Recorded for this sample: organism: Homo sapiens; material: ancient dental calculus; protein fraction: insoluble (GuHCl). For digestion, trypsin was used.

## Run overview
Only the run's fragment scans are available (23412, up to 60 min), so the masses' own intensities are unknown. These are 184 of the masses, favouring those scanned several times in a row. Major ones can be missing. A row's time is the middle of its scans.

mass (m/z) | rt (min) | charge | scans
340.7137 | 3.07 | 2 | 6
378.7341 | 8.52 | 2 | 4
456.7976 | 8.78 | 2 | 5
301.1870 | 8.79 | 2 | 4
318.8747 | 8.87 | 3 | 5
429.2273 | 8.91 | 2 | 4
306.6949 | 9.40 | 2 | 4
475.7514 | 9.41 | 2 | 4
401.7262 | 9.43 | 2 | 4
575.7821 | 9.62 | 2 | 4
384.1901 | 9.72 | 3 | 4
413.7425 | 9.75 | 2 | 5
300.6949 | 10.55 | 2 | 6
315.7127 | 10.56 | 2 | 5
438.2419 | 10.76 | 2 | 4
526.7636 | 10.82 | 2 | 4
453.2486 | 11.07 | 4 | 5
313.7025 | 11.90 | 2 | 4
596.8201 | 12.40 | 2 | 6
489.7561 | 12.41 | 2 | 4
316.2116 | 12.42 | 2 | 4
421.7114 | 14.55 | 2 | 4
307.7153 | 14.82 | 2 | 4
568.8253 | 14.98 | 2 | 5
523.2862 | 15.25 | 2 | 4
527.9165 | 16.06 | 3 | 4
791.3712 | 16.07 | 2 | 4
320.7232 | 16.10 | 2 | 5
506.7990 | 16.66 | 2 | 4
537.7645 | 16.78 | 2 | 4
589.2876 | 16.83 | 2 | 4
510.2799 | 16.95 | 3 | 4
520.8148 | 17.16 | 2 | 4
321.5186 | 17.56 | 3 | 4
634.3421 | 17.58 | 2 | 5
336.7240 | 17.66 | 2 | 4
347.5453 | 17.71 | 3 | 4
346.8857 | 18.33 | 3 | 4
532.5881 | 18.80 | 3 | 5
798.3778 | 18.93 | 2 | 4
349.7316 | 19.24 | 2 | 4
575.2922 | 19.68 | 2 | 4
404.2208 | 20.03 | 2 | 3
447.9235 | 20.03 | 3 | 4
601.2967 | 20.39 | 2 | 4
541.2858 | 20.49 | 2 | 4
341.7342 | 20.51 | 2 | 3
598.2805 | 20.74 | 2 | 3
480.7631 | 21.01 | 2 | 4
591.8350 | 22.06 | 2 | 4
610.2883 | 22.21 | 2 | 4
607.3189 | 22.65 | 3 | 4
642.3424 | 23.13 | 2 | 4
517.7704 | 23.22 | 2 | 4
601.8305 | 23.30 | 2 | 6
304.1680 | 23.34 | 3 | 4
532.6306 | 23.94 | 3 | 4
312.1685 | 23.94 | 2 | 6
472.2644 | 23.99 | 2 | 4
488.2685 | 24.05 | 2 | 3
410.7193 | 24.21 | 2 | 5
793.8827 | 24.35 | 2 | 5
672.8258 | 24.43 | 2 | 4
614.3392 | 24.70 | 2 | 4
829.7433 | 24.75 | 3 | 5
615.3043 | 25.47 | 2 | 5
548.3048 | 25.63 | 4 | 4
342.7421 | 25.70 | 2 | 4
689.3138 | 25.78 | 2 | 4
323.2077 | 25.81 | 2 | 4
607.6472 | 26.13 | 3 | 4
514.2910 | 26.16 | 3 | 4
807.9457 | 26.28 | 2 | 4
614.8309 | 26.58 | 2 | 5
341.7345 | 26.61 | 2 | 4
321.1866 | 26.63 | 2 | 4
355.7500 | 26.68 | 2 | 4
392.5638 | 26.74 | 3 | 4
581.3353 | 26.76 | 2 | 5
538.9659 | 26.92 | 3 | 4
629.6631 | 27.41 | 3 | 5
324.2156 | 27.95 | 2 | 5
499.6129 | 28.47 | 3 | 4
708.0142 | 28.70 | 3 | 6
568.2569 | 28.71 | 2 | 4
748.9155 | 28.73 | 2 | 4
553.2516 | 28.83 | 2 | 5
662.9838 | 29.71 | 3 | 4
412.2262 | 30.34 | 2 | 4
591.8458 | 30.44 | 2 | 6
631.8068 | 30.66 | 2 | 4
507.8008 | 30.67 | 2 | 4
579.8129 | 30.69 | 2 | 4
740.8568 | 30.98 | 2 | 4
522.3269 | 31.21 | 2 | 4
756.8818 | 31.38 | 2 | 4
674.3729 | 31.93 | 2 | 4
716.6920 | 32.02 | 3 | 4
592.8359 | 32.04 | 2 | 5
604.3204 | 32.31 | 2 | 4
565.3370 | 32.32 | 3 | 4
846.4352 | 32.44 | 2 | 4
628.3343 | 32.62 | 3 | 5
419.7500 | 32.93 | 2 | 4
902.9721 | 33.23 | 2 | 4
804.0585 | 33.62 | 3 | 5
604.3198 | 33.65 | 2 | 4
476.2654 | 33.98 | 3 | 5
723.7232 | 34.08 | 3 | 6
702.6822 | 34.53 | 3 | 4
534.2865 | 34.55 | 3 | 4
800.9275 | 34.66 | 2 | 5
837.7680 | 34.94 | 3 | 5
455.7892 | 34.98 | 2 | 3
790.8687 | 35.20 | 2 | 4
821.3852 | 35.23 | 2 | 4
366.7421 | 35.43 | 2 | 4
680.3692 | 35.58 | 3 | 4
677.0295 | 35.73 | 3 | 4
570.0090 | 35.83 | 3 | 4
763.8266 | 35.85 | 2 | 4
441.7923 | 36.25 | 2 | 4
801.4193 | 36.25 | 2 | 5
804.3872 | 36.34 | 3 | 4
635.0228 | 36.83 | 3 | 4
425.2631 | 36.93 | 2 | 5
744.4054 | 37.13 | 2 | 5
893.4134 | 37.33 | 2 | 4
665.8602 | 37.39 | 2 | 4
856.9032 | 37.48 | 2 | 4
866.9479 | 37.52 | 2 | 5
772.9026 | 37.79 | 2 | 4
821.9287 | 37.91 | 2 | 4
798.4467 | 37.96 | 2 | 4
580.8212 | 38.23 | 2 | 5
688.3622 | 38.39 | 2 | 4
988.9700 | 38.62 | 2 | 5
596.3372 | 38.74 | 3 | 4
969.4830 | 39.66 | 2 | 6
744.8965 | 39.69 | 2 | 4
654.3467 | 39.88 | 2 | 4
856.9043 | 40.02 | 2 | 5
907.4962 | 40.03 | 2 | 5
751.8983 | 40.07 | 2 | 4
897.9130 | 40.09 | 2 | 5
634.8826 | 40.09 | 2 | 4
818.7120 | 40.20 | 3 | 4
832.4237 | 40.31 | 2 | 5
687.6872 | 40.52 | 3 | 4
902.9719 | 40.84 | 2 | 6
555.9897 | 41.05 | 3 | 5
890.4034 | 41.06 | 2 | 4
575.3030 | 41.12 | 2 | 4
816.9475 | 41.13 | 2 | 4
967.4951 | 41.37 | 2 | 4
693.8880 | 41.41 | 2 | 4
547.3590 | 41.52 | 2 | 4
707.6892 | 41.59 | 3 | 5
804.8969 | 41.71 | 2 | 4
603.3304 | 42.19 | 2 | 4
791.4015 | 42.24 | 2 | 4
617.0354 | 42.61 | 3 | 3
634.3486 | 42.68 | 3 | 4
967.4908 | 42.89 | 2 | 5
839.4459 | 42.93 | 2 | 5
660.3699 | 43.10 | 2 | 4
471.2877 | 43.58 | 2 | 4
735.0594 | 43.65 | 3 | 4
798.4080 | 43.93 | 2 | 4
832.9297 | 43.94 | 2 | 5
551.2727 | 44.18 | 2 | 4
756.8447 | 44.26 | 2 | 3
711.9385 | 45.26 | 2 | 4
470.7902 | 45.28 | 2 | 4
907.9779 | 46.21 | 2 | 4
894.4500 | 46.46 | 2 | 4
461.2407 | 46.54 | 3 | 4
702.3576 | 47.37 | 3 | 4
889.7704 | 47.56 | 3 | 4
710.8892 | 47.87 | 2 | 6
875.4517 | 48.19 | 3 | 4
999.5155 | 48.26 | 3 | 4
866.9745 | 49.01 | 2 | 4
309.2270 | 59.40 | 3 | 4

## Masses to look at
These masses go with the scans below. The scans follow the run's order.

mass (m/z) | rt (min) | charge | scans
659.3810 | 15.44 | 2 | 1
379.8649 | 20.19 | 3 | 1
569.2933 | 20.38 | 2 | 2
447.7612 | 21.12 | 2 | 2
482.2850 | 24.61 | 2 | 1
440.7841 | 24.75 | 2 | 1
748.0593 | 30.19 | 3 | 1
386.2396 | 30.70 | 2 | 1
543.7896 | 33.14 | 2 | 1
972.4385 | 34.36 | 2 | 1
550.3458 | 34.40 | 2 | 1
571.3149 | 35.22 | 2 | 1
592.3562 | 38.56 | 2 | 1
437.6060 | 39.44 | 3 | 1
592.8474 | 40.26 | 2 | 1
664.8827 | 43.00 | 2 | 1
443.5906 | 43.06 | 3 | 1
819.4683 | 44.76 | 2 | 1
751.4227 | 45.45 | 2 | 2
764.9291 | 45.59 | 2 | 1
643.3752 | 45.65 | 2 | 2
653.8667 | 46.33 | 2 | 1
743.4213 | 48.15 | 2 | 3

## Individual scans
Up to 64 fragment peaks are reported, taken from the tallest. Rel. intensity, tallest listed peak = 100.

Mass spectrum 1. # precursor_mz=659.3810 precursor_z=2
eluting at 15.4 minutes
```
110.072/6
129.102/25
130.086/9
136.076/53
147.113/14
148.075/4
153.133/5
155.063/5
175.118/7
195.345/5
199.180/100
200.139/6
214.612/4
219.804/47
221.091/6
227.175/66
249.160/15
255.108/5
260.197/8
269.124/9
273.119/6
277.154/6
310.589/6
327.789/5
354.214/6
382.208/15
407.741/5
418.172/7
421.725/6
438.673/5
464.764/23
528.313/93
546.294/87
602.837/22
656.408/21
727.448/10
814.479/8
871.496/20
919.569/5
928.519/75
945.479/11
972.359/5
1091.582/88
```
Proposed sequence: ILYGGSAKPGNIK
Confidence: secure, 99%
Assignments:
ion	m/z
y1-H2O	129.10
y1-NH3	130.09
imm(Y)	136.08
y1	147.11
a2	199.18
int. AK	200.14
int. YG	221.09
b2	227.18
int. LY-CO	249.16
y2	260.20
int. PGN	269.12
int. GGSA	273.12
int. LY	277.15
int. AKPG	354.21
int. PGNI	382.21
y8(2+)	407.74
y10(2+)	464.76
y5	528.31
y11(2+)	546.29
y12(2+)	602.84
y6	656.41
y7	727.45
y8	814.48
y9	871.50
y10	928.52
y11	1091.58

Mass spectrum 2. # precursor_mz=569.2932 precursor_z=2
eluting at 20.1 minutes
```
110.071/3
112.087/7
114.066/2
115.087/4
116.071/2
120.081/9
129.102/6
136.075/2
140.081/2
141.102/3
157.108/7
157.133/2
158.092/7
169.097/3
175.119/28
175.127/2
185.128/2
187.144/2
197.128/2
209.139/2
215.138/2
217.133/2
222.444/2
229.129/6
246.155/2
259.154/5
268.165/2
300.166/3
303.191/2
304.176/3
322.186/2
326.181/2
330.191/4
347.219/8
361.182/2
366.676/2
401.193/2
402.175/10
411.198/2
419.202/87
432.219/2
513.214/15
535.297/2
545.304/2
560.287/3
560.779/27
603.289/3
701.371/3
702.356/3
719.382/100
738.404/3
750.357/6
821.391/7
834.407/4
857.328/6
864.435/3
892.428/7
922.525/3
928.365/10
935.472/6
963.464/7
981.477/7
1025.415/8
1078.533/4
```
Proposed sequence: RFDPSFAAAR
Confidence: secure, 99%
Assignments:
ion	m/z
imm(R-NH3)	112.09
imm(F)	120.08
y1-H2O	157.11
y1-NH3	158.09
y1	175.12
y2-NH3	229.13
y2	246.16
y3-NH3	300.17
b2	304.18
b6-H2O(2+)	366.68
b3-H2O	401.19
b3-NH3	402.18
b7(2+)	411.20
b3	419.20
y5	535.30
precursor-H2O(2+)	560.29
precursor-NH3(2+)	560.78
b5	603.29
y7-H2O	701.37
y7-NH3	702.36
y7	719.38
b6	750.36
b7	821.39
y8	834.41
a8	864.44
b8	892.43
a9	935.47
b9	963.46
y9	981.48

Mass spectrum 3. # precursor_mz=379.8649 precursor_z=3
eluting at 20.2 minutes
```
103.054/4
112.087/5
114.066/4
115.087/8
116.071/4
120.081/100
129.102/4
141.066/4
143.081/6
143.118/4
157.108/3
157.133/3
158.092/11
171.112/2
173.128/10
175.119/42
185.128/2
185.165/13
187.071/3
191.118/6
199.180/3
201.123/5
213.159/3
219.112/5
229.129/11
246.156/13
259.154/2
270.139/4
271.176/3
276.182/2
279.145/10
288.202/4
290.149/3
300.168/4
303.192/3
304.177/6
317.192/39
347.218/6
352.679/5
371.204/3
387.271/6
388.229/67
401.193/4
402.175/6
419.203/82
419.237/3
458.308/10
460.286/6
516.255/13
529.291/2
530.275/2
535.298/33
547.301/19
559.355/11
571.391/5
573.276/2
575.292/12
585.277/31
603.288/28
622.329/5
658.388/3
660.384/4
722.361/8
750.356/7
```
Same neutral mass as scan 2, in a different charge state and at about the same time. Recurring here: that scan's b2, b3, b5, b6, y1, y2 and y5.
Proposed sequence: RFDPSFAAAR
Confidence: secure, 99%
Assignments:
ion	m/z
imm(R-NH3)	112.09
int. AA-CO	115.09
imm(F)	120.08
int. AA	143.08
y1-H2O	157.11
y1-NH3	158.09
y1	175.12
int. FA-CO	191.12
int. FA	219.11
y2-NH3	229.13
y2	246.16
a2	276.18
int. FAA	290.15
y3-NH3	300.17
b2	304.18
y3	317.19
y4-NH3	371.20
y4	388.23
b3-H2O	401.19
b3-NH3	402.18
b3	419.20
b4	516.26
y5	535.30
a5	575.29
b5-H2O	585.28
b5	603.29
y6	622.33
a6	722.36
b6	750.36

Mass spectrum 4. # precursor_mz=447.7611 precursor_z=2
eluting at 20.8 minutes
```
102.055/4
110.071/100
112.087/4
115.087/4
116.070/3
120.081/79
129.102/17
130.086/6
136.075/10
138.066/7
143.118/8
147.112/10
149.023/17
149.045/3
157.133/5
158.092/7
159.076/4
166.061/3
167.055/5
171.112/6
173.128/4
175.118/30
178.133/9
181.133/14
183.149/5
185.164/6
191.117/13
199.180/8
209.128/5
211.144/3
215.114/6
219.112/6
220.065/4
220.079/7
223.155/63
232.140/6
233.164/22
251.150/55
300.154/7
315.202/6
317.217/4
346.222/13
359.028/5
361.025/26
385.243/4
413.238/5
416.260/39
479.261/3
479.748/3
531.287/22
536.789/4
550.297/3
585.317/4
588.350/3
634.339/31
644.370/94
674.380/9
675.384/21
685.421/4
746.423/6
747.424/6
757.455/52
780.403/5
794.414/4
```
Proposed sequence: HIITPASR
Confidence: uncertain, 40%
Next best: LHLEINR (outside chance, 20%); something unlisted (uncertain, 40%)
More than one sequence is compatible with the scan.
Assignments (best match):
ion	m/z
imm(H)	110.07
imm(R-NH3)	112.09
y1-NH3	158.09
int. AS	159.08
y1	175.12
a2	223.16
b2	251.15
b3-H2O	346.22
y5	531.29
y6	644.37
y7	757.46

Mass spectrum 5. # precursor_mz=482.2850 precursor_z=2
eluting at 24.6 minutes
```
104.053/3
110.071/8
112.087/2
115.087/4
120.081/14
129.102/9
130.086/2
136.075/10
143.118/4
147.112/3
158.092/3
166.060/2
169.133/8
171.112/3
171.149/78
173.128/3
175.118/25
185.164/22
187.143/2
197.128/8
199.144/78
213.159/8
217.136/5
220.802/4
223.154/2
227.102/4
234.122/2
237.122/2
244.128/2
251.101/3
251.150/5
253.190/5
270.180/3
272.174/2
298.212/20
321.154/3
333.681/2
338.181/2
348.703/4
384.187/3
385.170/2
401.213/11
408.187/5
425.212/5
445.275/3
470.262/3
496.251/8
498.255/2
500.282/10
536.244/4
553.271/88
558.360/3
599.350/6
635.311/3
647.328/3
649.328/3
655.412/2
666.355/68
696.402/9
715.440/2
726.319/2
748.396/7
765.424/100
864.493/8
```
Proposed sequence: VVVLGASYR
Confidence: secure, 99%
Assignments:
ion	m/z
imm(R-NH3)	112.09
imm(Y)	136.08
int. LG-CO	143.12
y1-NH3	158.09
int. LG	171.11
a2	171.15
y1	175.12
int. VL-CO	185.16
b2	199.14
int. VL	213.16
int. SY	251.10
int. VLG	270.18
b3	298.21
y2-NH3	321.15
y6(2+)	333.68
y2	338.18
y3-NH3	408.19
y3	425.21
y4	496.25
y5-NH3	536.24
y5	553.27
y6-NH3	649.33
y6	666.36
y7-NH3	748.40
y7	765.42
y8	864.49

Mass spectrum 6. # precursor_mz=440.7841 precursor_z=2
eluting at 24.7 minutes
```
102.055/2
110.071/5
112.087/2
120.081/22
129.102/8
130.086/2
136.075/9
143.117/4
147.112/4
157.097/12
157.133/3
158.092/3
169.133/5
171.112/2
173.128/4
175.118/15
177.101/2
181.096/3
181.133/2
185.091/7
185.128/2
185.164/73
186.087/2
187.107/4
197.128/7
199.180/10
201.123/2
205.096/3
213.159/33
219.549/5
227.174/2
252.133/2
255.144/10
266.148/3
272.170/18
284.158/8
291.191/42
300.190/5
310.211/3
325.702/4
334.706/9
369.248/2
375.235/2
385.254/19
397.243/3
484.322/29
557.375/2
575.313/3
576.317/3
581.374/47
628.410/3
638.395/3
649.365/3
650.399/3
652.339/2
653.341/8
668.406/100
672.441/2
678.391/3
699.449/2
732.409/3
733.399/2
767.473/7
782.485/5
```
Proposed sequence: LVSPVIPR
Confidence: secure, 99%
Assignments:
ion	m/z
imm(R-NH3)	112.09
int. SP-CO	157.10
y1-NH3	158.09
int. PV-CO	169.13
y1	175.12
int. SP	185.09
a2	185.16
int. VS	187.11
int. PV	197.13
b2	213.16
y2-NH3	255.14
int. VSP-H2O	266.15
y2	272.17
int. VSP	284.16
y5(2+)	291.19
b3	300.19
int. PVI	310.21
y6-H2O(2+)	325.70
y6(2+)	334.71
a4	369.25
y7-H2O(2+)	375.24
y3	385.25
b4	397.24
y4	484.32
y5	581.37
y6-H2O	650.40
y6	668.41
y7	767.47

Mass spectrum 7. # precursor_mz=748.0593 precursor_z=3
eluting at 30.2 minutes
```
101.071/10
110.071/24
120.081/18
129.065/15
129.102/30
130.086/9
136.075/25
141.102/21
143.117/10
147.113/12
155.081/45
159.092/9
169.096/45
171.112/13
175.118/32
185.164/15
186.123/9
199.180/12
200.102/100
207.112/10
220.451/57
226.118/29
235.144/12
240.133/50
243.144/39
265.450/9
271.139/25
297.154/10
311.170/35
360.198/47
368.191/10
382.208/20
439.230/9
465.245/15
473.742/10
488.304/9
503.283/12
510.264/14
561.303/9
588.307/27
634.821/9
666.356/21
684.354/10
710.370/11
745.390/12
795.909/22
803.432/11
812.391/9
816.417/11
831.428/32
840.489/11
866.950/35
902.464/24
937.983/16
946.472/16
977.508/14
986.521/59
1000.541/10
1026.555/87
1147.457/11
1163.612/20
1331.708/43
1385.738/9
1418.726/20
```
Proposed sequence: GAAAPAAAATATPAHPIVDIN[Deamidated]GQR
Confidence: probable, 95%
Assignments:
ion	m/z
a2	101.07
imm(H)	110.07
b2	129.07
y1	175.12
b3	200.10
int. AAP	240.13
a4	243.14
b4	271.14
int. AAAP	311.17
y3	360.20
b5	368.19
int. PAAAA	382.21
b6	439.23
b7	510.26
y5	588.31
y14(2+)	745.39
y15(2+)	795.91
y16(2+)	831.43
y17(2+)	866.95
y18(2+)	902.46
y19(2+)	937.98
y20-H2O(2+)	977.51
y20(2+)	986.52
y13	1418.73

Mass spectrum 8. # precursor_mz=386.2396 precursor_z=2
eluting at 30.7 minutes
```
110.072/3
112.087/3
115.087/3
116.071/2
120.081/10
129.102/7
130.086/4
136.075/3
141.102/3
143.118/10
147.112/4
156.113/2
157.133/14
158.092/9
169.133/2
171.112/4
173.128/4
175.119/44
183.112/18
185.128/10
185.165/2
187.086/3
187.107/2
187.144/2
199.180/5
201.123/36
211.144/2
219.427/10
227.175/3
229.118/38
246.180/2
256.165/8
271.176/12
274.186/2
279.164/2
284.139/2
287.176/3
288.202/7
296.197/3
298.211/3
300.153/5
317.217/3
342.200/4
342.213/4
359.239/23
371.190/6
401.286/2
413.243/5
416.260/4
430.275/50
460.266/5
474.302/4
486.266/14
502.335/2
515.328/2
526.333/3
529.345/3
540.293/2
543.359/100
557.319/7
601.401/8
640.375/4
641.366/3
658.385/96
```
Proposed sequence: IDLAALR
Confidence: probable, 90%
Assignments:
ion	m/z
imm(R-NH3)	112.09
int. LA-CO	157.13
y1-NH3	158.09
y1	175.12
int. LA	185.13
a2	201.12
b2	229.12
int. LAA	256.17
y2-NH3	271.18
y2	288.20
int. DLA	300.15
b3	342.20
y3-NH3	342.21
y3	359.24
int. DLAA	371.19
b4	413.24
y4	430.28
y5-NH3	526.33
y5	543.36
y6-H2O	640.38
y6-NH3	641.37
y6	658.39

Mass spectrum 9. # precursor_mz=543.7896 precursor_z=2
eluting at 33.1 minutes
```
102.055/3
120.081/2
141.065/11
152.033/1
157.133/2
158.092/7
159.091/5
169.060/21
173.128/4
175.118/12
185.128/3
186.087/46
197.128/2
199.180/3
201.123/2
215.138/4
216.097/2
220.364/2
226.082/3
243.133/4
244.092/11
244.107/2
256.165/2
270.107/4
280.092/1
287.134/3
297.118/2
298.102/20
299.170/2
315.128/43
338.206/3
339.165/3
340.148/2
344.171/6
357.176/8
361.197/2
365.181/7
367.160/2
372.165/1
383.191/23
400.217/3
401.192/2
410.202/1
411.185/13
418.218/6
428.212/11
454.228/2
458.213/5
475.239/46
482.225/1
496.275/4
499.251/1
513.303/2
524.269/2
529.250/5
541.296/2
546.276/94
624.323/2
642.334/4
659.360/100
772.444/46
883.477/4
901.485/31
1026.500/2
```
Proposed sequence: ANELLAGGWR
Confidence: secure, 99%
Assignments:
ion	m/z
imm(E)	102.06
int. LA-CO	157.13
a2	158.09
imm(W)	159.09
b2-NH3	169.06
y1	175.12
int. LA	185.13
b2	186.09
int. EL-CO	215.14
int. NE-CO	216.10
int. NE-H2O	226.08
int. EL	243.13
int. NE	244.09
int. GW	244.11
a3	287.13
b3-H2O	297.12
b3-NH3	298.10
int. LAGG	299.17
b3	315.13
int. NEL-H2O	339.17
y2-NH3	344.17
int. NEL	357.18
y2	361.20
int. AGGW	372.17
a4	400.22
y3-NH3	401.19
b4-H2O	410.20
b4-NH3	411.19
y3	418.22
b4	428.21
y4-NH3	458.21
y4	475.24
a5	513.30
b5-NH3	524.27
y5-NH3	529.25
b5	541.30
y5	546.28
y6-NH3	642.33
y6	659.36
y7	772.44
y8-H2O	883.48
y8	901.49

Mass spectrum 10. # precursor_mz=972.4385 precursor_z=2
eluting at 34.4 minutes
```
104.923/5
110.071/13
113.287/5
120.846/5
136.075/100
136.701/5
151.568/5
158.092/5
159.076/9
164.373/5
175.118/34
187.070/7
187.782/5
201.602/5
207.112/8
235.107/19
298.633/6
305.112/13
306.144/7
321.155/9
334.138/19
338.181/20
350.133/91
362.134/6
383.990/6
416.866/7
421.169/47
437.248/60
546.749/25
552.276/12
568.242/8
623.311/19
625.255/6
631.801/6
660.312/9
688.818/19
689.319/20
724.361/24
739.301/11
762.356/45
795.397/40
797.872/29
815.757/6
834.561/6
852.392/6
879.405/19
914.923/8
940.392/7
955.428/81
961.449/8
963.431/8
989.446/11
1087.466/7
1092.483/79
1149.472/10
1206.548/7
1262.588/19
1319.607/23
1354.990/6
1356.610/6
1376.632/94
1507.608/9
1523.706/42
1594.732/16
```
Proposed sequence: DAYAFGGGLHC[Carbamidomethyl]ATADVYR
Confidence: secure, 99%
Assignments:
ion	m/z
imm(H)	110.07
imm(Y)	136.08
y1-NH3	158.09
a2	159.08
y1	175.12
b2	187.07
int. AY-CO	207.11
int. AY	235.11
int. AYA	306.14
y2-NH3	321.16
y2	338.18
b3	350.13
b4	421.17
y3	437.25
y9(2+)	546.75
y4	552.28
b5	568.24
y5	623.31
b6	625.26
y11(2+)	631.80
y12(2+)	660.31
y13(2+)	688.82
y13(2+) 13C	689.32
y6	724.36
b8	739.30
y14(2+)	762.36
y7	795.40
y15(2+)	797.87
b9	852.39
y16(2+)	879.41
y17(2+)	914.92
y8	955.43
a10	961.45
precursor-H2O(2+)	963.43
b10	989.45
y9	1092.48
b11	1149.47
y11	1262.59
y12	1319.61
y13	1376.63
b15	1507.61
y14	1523.71
y15	1594.73

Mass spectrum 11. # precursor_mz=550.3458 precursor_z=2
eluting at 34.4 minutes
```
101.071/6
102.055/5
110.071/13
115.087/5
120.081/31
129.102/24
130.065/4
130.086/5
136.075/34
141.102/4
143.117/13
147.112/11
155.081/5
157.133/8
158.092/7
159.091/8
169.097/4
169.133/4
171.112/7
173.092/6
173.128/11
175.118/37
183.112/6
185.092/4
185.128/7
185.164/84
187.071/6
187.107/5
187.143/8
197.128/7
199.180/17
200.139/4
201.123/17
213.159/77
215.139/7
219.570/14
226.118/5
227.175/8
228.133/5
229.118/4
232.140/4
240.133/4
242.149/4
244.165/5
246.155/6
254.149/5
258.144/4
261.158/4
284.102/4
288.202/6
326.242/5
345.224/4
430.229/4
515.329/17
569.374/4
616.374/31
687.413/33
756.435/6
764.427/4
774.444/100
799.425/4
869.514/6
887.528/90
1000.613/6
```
Proposed sequence: VLLSATGLVAR
Confidence: secure, 99%
Assignments:
ion	m/z
int. GL-CO	143.12
int. AT-H2O	155.08
y1-NH3	158.09
int. GL	171.11
int. AT	173.09
int. LS-CO	173.13
y1	175.12
int. LS-H2O	183.11
a2	185.16
int. LL-CO	199.18
int. LS	201.12
b2	213.16
int. LL	227.18
y2	246.16
b3	326.24
y3	345.22
y5	515.33
y6	616.37
y7	687.41
y8-H2O	756.44
y8	774.44
y9-H2O	869.51
y9	887.53
y10	1000.61

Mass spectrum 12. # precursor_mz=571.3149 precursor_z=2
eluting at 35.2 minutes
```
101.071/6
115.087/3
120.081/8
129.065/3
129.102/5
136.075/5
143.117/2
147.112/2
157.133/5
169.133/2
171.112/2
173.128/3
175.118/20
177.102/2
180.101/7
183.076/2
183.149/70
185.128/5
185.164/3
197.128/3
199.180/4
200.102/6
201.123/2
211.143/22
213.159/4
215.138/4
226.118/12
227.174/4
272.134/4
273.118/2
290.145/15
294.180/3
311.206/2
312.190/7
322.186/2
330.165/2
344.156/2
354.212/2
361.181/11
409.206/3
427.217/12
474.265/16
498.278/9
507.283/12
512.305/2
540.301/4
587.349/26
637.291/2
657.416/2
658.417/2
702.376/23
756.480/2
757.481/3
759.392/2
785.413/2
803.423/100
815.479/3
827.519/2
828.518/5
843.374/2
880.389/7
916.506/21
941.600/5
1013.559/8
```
Proposed sequence: GAPITDILADR
Confidence: secure, 99%
Assignments:
ion	m/z
a2	101.07
b2	129.07
int. LA-CO	157.13
y1	175.12
int. PI-CO	183.15
int. LA	185.13
int. IT-H2O	197.13
int. IL-CO	199.18
int. PI	211.14
int. IT	215.14
b3	226.12
int. IL	227.17
y2-H2O	272.13
y2-NH3	273.12
y2	290.15
y5(2+)	294.18
int. PIT	312.19
int. ITD	330.17
y3-NH3	344.16
y3	361.18
int. PITD	427.22
y4	474.27
y9-H2O(2+)	498.28
y9(2+)	507.28
int. PITDI	540.30
y5	587.35
y6	702.38
y7-H2O	785.41
y7	803.42
y8	916.51
y9	1013.56

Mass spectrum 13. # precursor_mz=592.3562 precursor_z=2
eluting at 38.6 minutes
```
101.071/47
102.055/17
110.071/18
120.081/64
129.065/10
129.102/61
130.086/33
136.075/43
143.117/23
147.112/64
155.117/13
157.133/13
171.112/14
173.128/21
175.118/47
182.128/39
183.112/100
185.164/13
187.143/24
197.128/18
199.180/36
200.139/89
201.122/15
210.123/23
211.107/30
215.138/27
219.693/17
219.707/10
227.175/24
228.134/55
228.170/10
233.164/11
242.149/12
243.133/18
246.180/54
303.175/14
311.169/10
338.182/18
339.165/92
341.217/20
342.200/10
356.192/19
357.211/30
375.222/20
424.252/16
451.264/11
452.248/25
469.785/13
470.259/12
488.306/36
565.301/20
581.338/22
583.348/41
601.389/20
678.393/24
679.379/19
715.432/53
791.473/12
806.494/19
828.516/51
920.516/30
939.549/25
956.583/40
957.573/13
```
Proposed sequence: QVQLNILEVK
Confidence: secure, 99%
Assignments:
ion	m/z
a1	101.07
imm(E)	102.06
y1-H2O	129.10
y1-NH3	130.09
y1	147.11
int. IL-CO	199.18
a2	200.14
b2-H2O	210.12
b2-NH3	211.11
int. LE-CO	215.14
int. IL	227.18
b2	228.13
y2-H2O	228.17
int. QL	242.15
int. LE	243.13
y2	246.18
b3-H2O	338.18
b3-NH3	339.17
int. VQL	341.22
int. LEV	342.20
b3	356.19
y3-H2O	357.21
y3	375.22
b4-H2O	451.26
b4-NH3	452.25
y8-H2O(2+)	469.79
int. NILE	470.26
y4	488.31
precursor-H2O(2+)	583.35
y5	601.39
b6-H2O	678.39
b6-NH3	679.38
y6	715.43
b7-H2O	791.47
y7	828.52
b8-H2O	920.52
y8-NH3	939.55
y8	956.58

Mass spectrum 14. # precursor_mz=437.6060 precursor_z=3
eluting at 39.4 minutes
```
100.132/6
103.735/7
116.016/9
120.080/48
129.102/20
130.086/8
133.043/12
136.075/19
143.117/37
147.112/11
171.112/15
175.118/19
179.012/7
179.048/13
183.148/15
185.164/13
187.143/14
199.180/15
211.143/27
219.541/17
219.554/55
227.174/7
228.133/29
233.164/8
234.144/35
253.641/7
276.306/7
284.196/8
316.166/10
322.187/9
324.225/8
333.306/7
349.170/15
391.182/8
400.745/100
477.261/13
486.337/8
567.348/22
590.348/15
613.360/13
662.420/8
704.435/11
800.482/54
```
Proposed sequence: GGILGLPLIKN[Deamidated]SK
Confidence: secure, 98%
Assignments:
ion	m/z
y1-H2O	129.10
y1-NH3	130.09
y1	147.11
b3	228.13
y2	234.14
int. GIL	284.20
int. LPL	324.23
y3	349.17
y7(2+)	400.75
y4	477.26
int. PLIKN[Deamidated]	567.35
y5	590.35
y7	800.48

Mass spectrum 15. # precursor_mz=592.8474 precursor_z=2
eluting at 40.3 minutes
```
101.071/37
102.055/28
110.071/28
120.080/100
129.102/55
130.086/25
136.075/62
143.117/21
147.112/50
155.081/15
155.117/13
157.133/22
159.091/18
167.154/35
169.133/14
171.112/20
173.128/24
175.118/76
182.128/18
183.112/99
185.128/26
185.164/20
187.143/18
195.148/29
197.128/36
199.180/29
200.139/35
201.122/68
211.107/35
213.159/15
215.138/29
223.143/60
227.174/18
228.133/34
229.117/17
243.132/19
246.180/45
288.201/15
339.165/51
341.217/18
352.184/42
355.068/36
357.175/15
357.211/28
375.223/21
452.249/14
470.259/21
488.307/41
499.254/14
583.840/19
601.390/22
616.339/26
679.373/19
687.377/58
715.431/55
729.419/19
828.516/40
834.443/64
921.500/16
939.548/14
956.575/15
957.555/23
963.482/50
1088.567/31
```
Relative to scan 13, the neutral mass is about 0.98 Da heavier. Recurring here: that scan's y1, y2, y3, y4, y5, y6, y7 and y8. Shifted by that mass: scan 13's b2 to 229.12, b3 to 357.18.
Proposed sequence: Q[Deamidated]VQLNILEVK
Confidence: probable, 95%
Assignments:
ion	m/z
imm(Q)	101.07
a1	102.06
y1-H2O	129.10
y1-NH3	130.09
y1	147.11
a2	201.12
b2-H2O	211.11
b2	229.12
y2	246.18
b3-H2O	339.17
int. VQL	341.22
b3	357.18
y3-H2O	357.21
y3	375.22
b4-H2O	452.25
b4	470.26
y4	488.31
precursor-H2O(2+)	583.84
y5	601.39
b6-H2O	679.37
y6	715.43
y7	828.52
b8-H2O	921.50
y8-NH3	939.55
y8	956.58

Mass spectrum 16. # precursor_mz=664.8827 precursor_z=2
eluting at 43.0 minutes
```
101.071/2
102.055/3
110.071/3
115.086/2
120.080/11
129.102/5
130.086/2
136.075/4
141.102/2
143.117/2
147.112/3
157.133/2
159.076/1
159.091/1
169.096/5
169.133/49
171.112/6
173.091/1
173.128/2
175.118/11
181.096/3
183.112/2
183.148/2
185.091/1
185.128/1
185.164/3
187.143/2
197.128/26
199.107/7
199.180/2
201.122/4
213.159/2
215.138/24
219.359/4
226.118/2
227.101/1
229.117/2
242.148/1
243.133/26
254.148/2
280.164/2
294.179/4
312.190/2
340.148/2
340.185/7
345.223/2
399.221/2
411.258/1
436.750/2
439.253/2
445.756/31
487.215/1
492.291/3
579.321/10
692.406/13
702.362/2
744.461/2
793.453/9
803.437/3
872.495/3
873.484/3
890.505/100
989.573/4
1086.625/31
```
Proposed sequence: IEPVPTLSFAVR
Confidence: secure, 99%
Assignments:
ion	m/z
imm(E)	102.06
imm(F)	120.08
int. AV-CO	143.12
int. PV-CO	169.13
int. AV	171.11
int. LS-CO	173.13
y1	175.12
int. PT-H2O	181.10
int. LS-H2O	183.11
int. PV	197.13
int. PT	199.11
int. LS	201.12
a2	215.14
int. EP	227.10
b2	243.13
int. PVP	294.18
a3	312.19
b3	340.19
y3	345.22
int. PTLS	399.22
a4	411.26
y8-H2O(2+)	436.75
b4	439.25
y8(2+)	445.76
y4	492.29
y5	579.32
y6	692.41
y7	793.45
y8-H2O	872.50
y8-NH3	873.48
y8	890.51
y9	989.57
y10	1086.63

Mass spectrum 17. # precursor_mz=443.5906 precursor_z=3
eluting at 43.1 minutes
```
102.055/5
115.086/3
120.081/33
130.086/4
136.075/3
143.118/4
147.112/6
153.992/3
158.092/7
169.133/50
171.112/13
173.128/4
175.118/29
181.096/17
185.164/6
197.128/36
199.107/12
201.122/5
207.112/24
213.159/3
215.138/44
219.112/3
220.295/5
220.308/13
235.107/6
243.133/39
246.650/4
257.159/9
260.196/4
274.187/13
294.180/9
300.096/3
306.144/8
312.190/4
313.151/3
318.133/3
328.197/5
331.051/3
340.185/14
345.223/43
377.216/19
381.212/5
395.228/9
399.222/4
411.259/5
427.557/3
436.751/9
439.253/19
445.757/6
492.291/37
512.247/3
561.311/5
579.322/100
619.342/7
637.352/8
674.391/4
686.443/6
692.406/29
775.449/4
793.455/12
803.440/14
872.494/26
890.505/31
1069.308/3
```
Same neutral mass as scan 16, at another charge and at about the same time. Recurring here: that scan's y1, y3, y4, y5, y6, y7, y8 and y8(2+).
Proposed sequence: IEPVPTLSFAVR
Confidence: secure, 99%
Assignments:
ion	m/z
imm(E)	102.06
imm(F)	120.08
int. AV-CO	143.12
y1-NH3	158.09
int. PV-CO	169.13
int. AV	171.11
int. LS-CO	173.13
y1	175.12
int. PT-H2O	181.10
int. PV	197.13
int. PT	199.11
int. LS	201.12
int. SF-CO	207.11
a2	215.14
int. FA	219.11
int. SF	235.11
b2	243.13
y4(2+)	246.65
y2-NH3	257.16
y2	274.19
int. PVP	294.18
int. SFA	306.14
a3	312.19
y3-NH3	328.20
b3	340.19
y3	345.22
int. PVPT	395.23
int. PTLS	399.22
a4	411.26
y8-H2O(2+)	436.75
b4	439.25
y8(2+)	445.76
y4	492.29
y5-H2O	561.31
y5	579.32
b6-H2O	619.34
b6	637.35
y6-H2O	674.39
y6	692.41
y7-H2O	775.45
y7	793.46
y8-H2O	872.49
y8	890.51

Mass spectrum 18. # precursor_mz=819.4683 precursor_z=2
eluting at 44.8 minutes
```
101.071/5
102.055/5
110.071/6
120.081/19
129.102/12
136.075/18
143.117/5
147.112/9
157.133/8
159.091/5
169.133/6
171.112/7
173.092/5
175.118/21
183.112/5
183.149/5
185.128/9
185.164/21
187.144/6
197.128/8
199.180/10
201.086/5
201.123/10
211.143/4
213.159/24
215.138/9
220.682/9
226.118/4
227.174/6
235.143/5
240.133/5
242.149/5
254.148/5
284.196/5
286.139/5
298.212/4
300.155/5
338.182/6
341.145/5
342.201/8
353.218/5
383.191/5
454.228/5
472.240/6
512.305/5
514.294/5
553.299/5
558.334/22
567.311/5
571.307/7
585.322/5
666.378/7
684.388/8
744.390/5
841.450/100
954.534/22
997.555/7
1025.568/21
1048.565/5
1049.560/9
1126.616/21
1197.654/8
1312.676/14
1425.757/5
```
Proposed sequence: VLLDATAIPADLGGVGR
Confidence: secure, 99%
Assignments:
ion	m/z
int. LG-CO	143.12
int. AI-CO	157.13
int. LG	171.11
int. AT	173.09
y1	175.12
int. IP-CO	183.15
int. AI	185.13
a2	185.16
int. LL-CO	199.18
int. IP	211.14
b2	213.16
int. LL	227.17
int. DLG	286.14
int. LDA	300.16
int. LLD	342.20
int. AIPA	353.22
int. PADLG	454.23
b5	512.31
y6	558.33
b7-H2O	666.38
b7	684.39
y8	744.39
y9	841.45
y10	954.53
y11	1025.57
y12	1126.62
y13	1197.65
y14	1312.68
y15	1425.76

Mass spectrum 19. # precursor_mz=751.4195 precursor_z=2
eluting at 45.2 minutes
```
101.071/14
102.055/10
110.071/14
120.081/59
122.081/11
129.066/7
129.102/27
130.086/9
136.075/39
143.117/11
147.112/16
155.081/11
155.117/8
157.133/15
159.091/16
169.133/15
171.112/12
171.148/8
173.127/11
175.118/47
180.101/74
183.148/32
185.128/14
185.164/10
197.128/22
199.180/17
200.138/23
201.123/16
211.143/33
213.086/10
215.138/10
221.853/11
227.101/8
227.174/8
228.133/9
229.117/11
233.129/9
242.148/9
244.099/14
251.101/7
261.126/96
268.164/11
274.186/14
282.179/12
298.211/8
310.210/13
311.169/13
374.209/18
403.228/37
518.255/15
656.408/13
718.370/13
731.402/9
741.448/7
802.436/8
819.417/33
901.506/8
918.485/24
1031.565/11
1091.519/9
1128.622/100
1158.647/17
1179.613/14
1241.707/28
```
Proposed sequence: IM[Oxidation]LPLVTSLDEVR
Confidence: secure, 99%
Assignments:
ion	m/z
imm(E)	102.06
y1	175.12
b2-CH4SO	197.13
a2	233.13
b2	261.13
y2	274.19
b3-CH4SO	310.21
b3	374.21
y3	403.23
y4	518.26
y6	718.37
y7	819.42
y8	918.49
y9	1031.57
y10	1128.62
y11	1241.71

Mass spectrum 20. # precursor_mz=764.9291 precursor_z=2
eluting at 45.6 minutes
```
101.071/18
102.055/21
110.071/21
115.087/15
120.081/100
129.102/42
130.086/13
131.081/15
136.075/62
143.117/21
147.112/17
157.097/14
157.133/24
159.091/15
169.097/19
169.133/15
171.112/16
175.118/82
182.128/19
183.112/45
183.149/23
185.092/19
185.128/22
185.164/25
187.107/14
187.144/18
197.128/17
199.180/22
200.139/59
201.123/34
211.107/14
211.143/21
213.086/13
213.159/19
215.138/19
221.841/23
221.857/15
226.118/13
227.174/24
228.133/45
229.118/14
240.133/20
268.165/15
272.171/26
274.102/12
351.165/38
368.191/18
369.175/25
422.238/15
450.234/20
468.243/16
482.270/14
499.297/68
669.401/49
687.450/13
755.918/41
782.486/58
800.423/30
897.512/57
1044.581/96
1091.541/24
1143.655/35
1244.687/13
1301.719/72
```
Proposed sequence: QVGTVFDLGLPQVR
Confidence: secure, 99%
Assignments:
ion	m/z
a1	101.07
imm(F)	120.08
int. VG-CO	129.10
int. LG-CO	143.12
int. VG	157.10
int. LG	171.11
y1	175.12
int. TV-H2O	183.11
int. LP-CO	183.15
a2	200.14
int. TV	201.12
b2-NH3	211.11
int. LP	211.14
int. PQ	226.12
b2	228.13
int. DL	229.12
int. GLP	268.17
b4-H2O	368.19
b4-NH3	369.18
b5-NH3	468.24
y4-NH3	482.27
y4	499.30
y6	669.40
precursor-H2O(2+)	755.92
y7	782.49
y8	897.51
y9	1044.58
y10	1143.66
y11	1244.69
y12	1301.72

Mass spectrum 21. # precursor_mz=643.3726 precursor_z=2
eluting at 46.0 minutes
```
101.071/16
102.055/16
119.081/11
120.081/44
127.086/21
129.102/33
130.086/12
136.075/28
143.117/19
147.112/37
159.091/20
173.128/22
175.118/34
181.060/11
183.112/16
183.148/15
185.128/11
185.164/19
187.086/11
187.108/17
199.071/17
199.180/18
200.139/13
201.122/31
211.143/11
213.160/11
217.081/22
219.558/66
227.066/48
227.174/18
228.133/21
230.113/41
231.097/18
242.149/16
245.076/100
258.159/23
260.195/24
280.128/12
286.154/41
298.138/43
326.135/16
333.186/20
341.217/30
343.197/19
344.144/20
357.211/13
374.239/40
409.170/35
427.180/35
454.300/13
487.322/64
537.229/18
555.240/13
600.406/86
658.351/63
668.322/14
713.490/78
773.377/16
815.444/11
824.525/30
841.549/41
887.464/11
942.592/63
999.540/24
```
Proposed sequence: EDVTQIILNIK
Confidence: secure, 99%
Assignments:
ion	m/z
imm(Q)	101.07
a1	102.06
y1-H2O	129.10
y1-NH3	130.09
y1	147.11
int. VT-CO	173.13
int. VT-H2O	183.11
int. II-CO	199.18
int. LN-CO	200.14
int. VT	201.12
a2	217.08
b2-H2O	227.07
int. II	227.17
int. LN	228.13
int. TQ	230.11
int. QI	242.15
b2	245.08
y2	260.20
b3-H2O	326.14
int. ILN	341.22
int. TQI	343.20
b3	344.14
y3-NH3	357.21
y3	374.24
b4-H2O	427.18
int. IILN	454.30
y4	487.32
b5-H2O	555.24
y5	600.41
b6-H2O	668.32
y6	713.49
y7-NH3	824.53
y7	841.55
y8	942.59

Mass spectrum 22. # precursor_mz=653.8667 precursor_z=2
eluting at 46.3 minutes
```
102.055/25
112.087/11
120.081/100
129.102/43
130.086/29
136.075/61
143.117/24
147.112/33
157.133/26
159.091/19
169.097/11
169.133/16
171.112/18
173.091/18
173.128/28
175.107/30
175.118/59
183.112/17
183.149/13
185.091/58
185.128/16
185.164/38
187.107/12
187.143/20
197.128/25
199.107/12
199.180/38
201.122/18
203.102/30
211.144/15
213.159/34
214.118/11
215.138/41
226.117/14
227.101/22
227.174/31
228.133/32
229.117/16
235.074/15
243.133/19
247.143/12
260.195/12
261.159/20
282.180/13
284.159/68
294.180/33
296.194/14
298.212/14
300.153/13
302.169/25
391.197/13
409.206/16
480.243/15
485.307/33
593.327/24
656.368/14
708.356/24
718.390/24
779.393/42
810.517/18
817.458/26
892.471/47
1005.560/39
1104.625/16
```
Proposed sequence: TTVLLADIADFK
Confidence: secure, 99%
Assignments:
ion	m/z
imm(F)	120.08
y1-H2O	129.10
y1-NH3	130.09
y1	147.11
a2	175.11
b2-H2O	185.09
b2	203.10
b3-H2O	284.16
y2	294.18
int. LLA	298.21
int. LAD	300.15
b3	302.17
y3-H2O	391.20
y3	409.21
y4	480.24
y5	593.33
y6	708.36
y7	779.39
y8	892.47
y9	1005.56
y10	1104.63

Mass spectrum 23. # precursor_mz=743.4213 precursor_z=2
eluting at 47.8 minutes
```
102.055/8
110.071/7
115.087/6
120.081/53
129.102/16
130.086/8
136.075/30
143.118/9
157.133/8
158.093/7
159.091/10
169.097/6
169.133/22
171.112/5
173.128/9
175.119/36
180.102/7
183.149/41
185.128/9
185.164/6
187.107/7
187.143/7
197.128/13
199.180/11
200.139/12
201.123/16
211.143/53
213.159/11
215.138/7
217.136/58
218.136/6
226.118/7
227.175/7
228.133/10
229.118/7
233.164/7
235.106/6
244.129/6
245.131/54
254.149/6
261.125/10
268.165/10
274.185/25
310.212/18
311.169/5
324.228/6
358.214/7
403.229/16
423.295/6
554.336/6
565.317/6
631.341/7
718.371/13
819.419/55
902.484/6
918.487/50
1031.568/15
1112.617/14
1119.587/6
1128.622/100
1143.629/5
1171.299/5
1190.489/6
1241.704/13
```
Against scan 19, the neutral mass is about 16.00 Da lighter. The peaks in common include scan 19's y2, y3, y6, y7, y8, y9, y10 and y11. Moved by the same mass: scan 19's b2 to 245.13, b3 to 358.21.
Proposed sequence: IMLPLVTSLDEVR
Confidence: secure, 99%
Assignments:
ion	m/z
imm(E)	102.06
y1-NH3	158.09
int. VT-CO	173.13
y1	175.12
int. LP-CO	183.15
int. LV-CO	185.16
int. VT	201.12
int. LP	211.14
int. LV	213.16
a2	217.14
int. LD	229.12
b2	245.13
y2	274.19
int. PLV	310.21
int. LPL	324.23
b3	358.21
y3	403.23
int. LPLV	423.30
y5	631.34
y6	718.37
y7	819.42
y8	918.49
y9	1031.57
y10	1128.62
y11	1241.70

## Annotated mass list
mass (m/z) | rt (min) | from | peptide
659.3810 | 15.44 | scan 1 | ILYGGSAKPGNIK
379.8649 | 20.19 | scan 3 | RFDPSFAAAR
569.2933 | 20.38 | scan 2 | RFDPSFAAAR
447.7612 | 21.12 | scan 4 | HIITPASR (only a guess)
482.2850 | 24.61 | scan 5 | VVVLGASYR
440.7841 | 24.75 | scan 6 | LVSPVIPR
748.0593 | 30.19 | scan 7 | GAAAPAAAATATPAHPIVDIN[Deamidated]GQR
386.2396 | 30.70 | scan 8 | IDLAALR
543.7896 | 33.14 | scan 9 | ANELLAGGWR
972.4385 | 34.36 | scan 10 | DAYAFGGGLHC[Carbamidomethyl]ATADVYR
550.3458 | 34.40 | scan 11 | VLLSATGLVAR
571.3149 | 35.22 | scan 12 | GAPITDILADR
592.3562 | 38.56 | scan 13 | QVQLNILEVK
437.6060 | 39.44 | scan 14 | GGILGLPLIKN[Deamidated]SK
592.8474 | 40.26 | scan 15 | Q[Deamidated]VQLNILEVK
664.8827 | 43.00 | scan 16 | IEPVPTLSFAVR
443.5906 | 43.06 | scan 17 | IEPVPTLSFAVR
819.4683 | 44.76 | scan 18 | VLLDATAIPADLGGVGR
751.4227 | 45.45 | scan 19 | IM[Oxidation]LPLVTSLDEVR
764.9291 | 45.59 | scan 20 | QVGTVFDLGLPQVR
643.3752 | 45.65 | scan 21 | EDVTQIILNIK
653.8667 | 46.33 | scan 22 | TTVLLADIADFK
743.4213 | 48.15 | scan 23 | IMLPLVTSLDEVR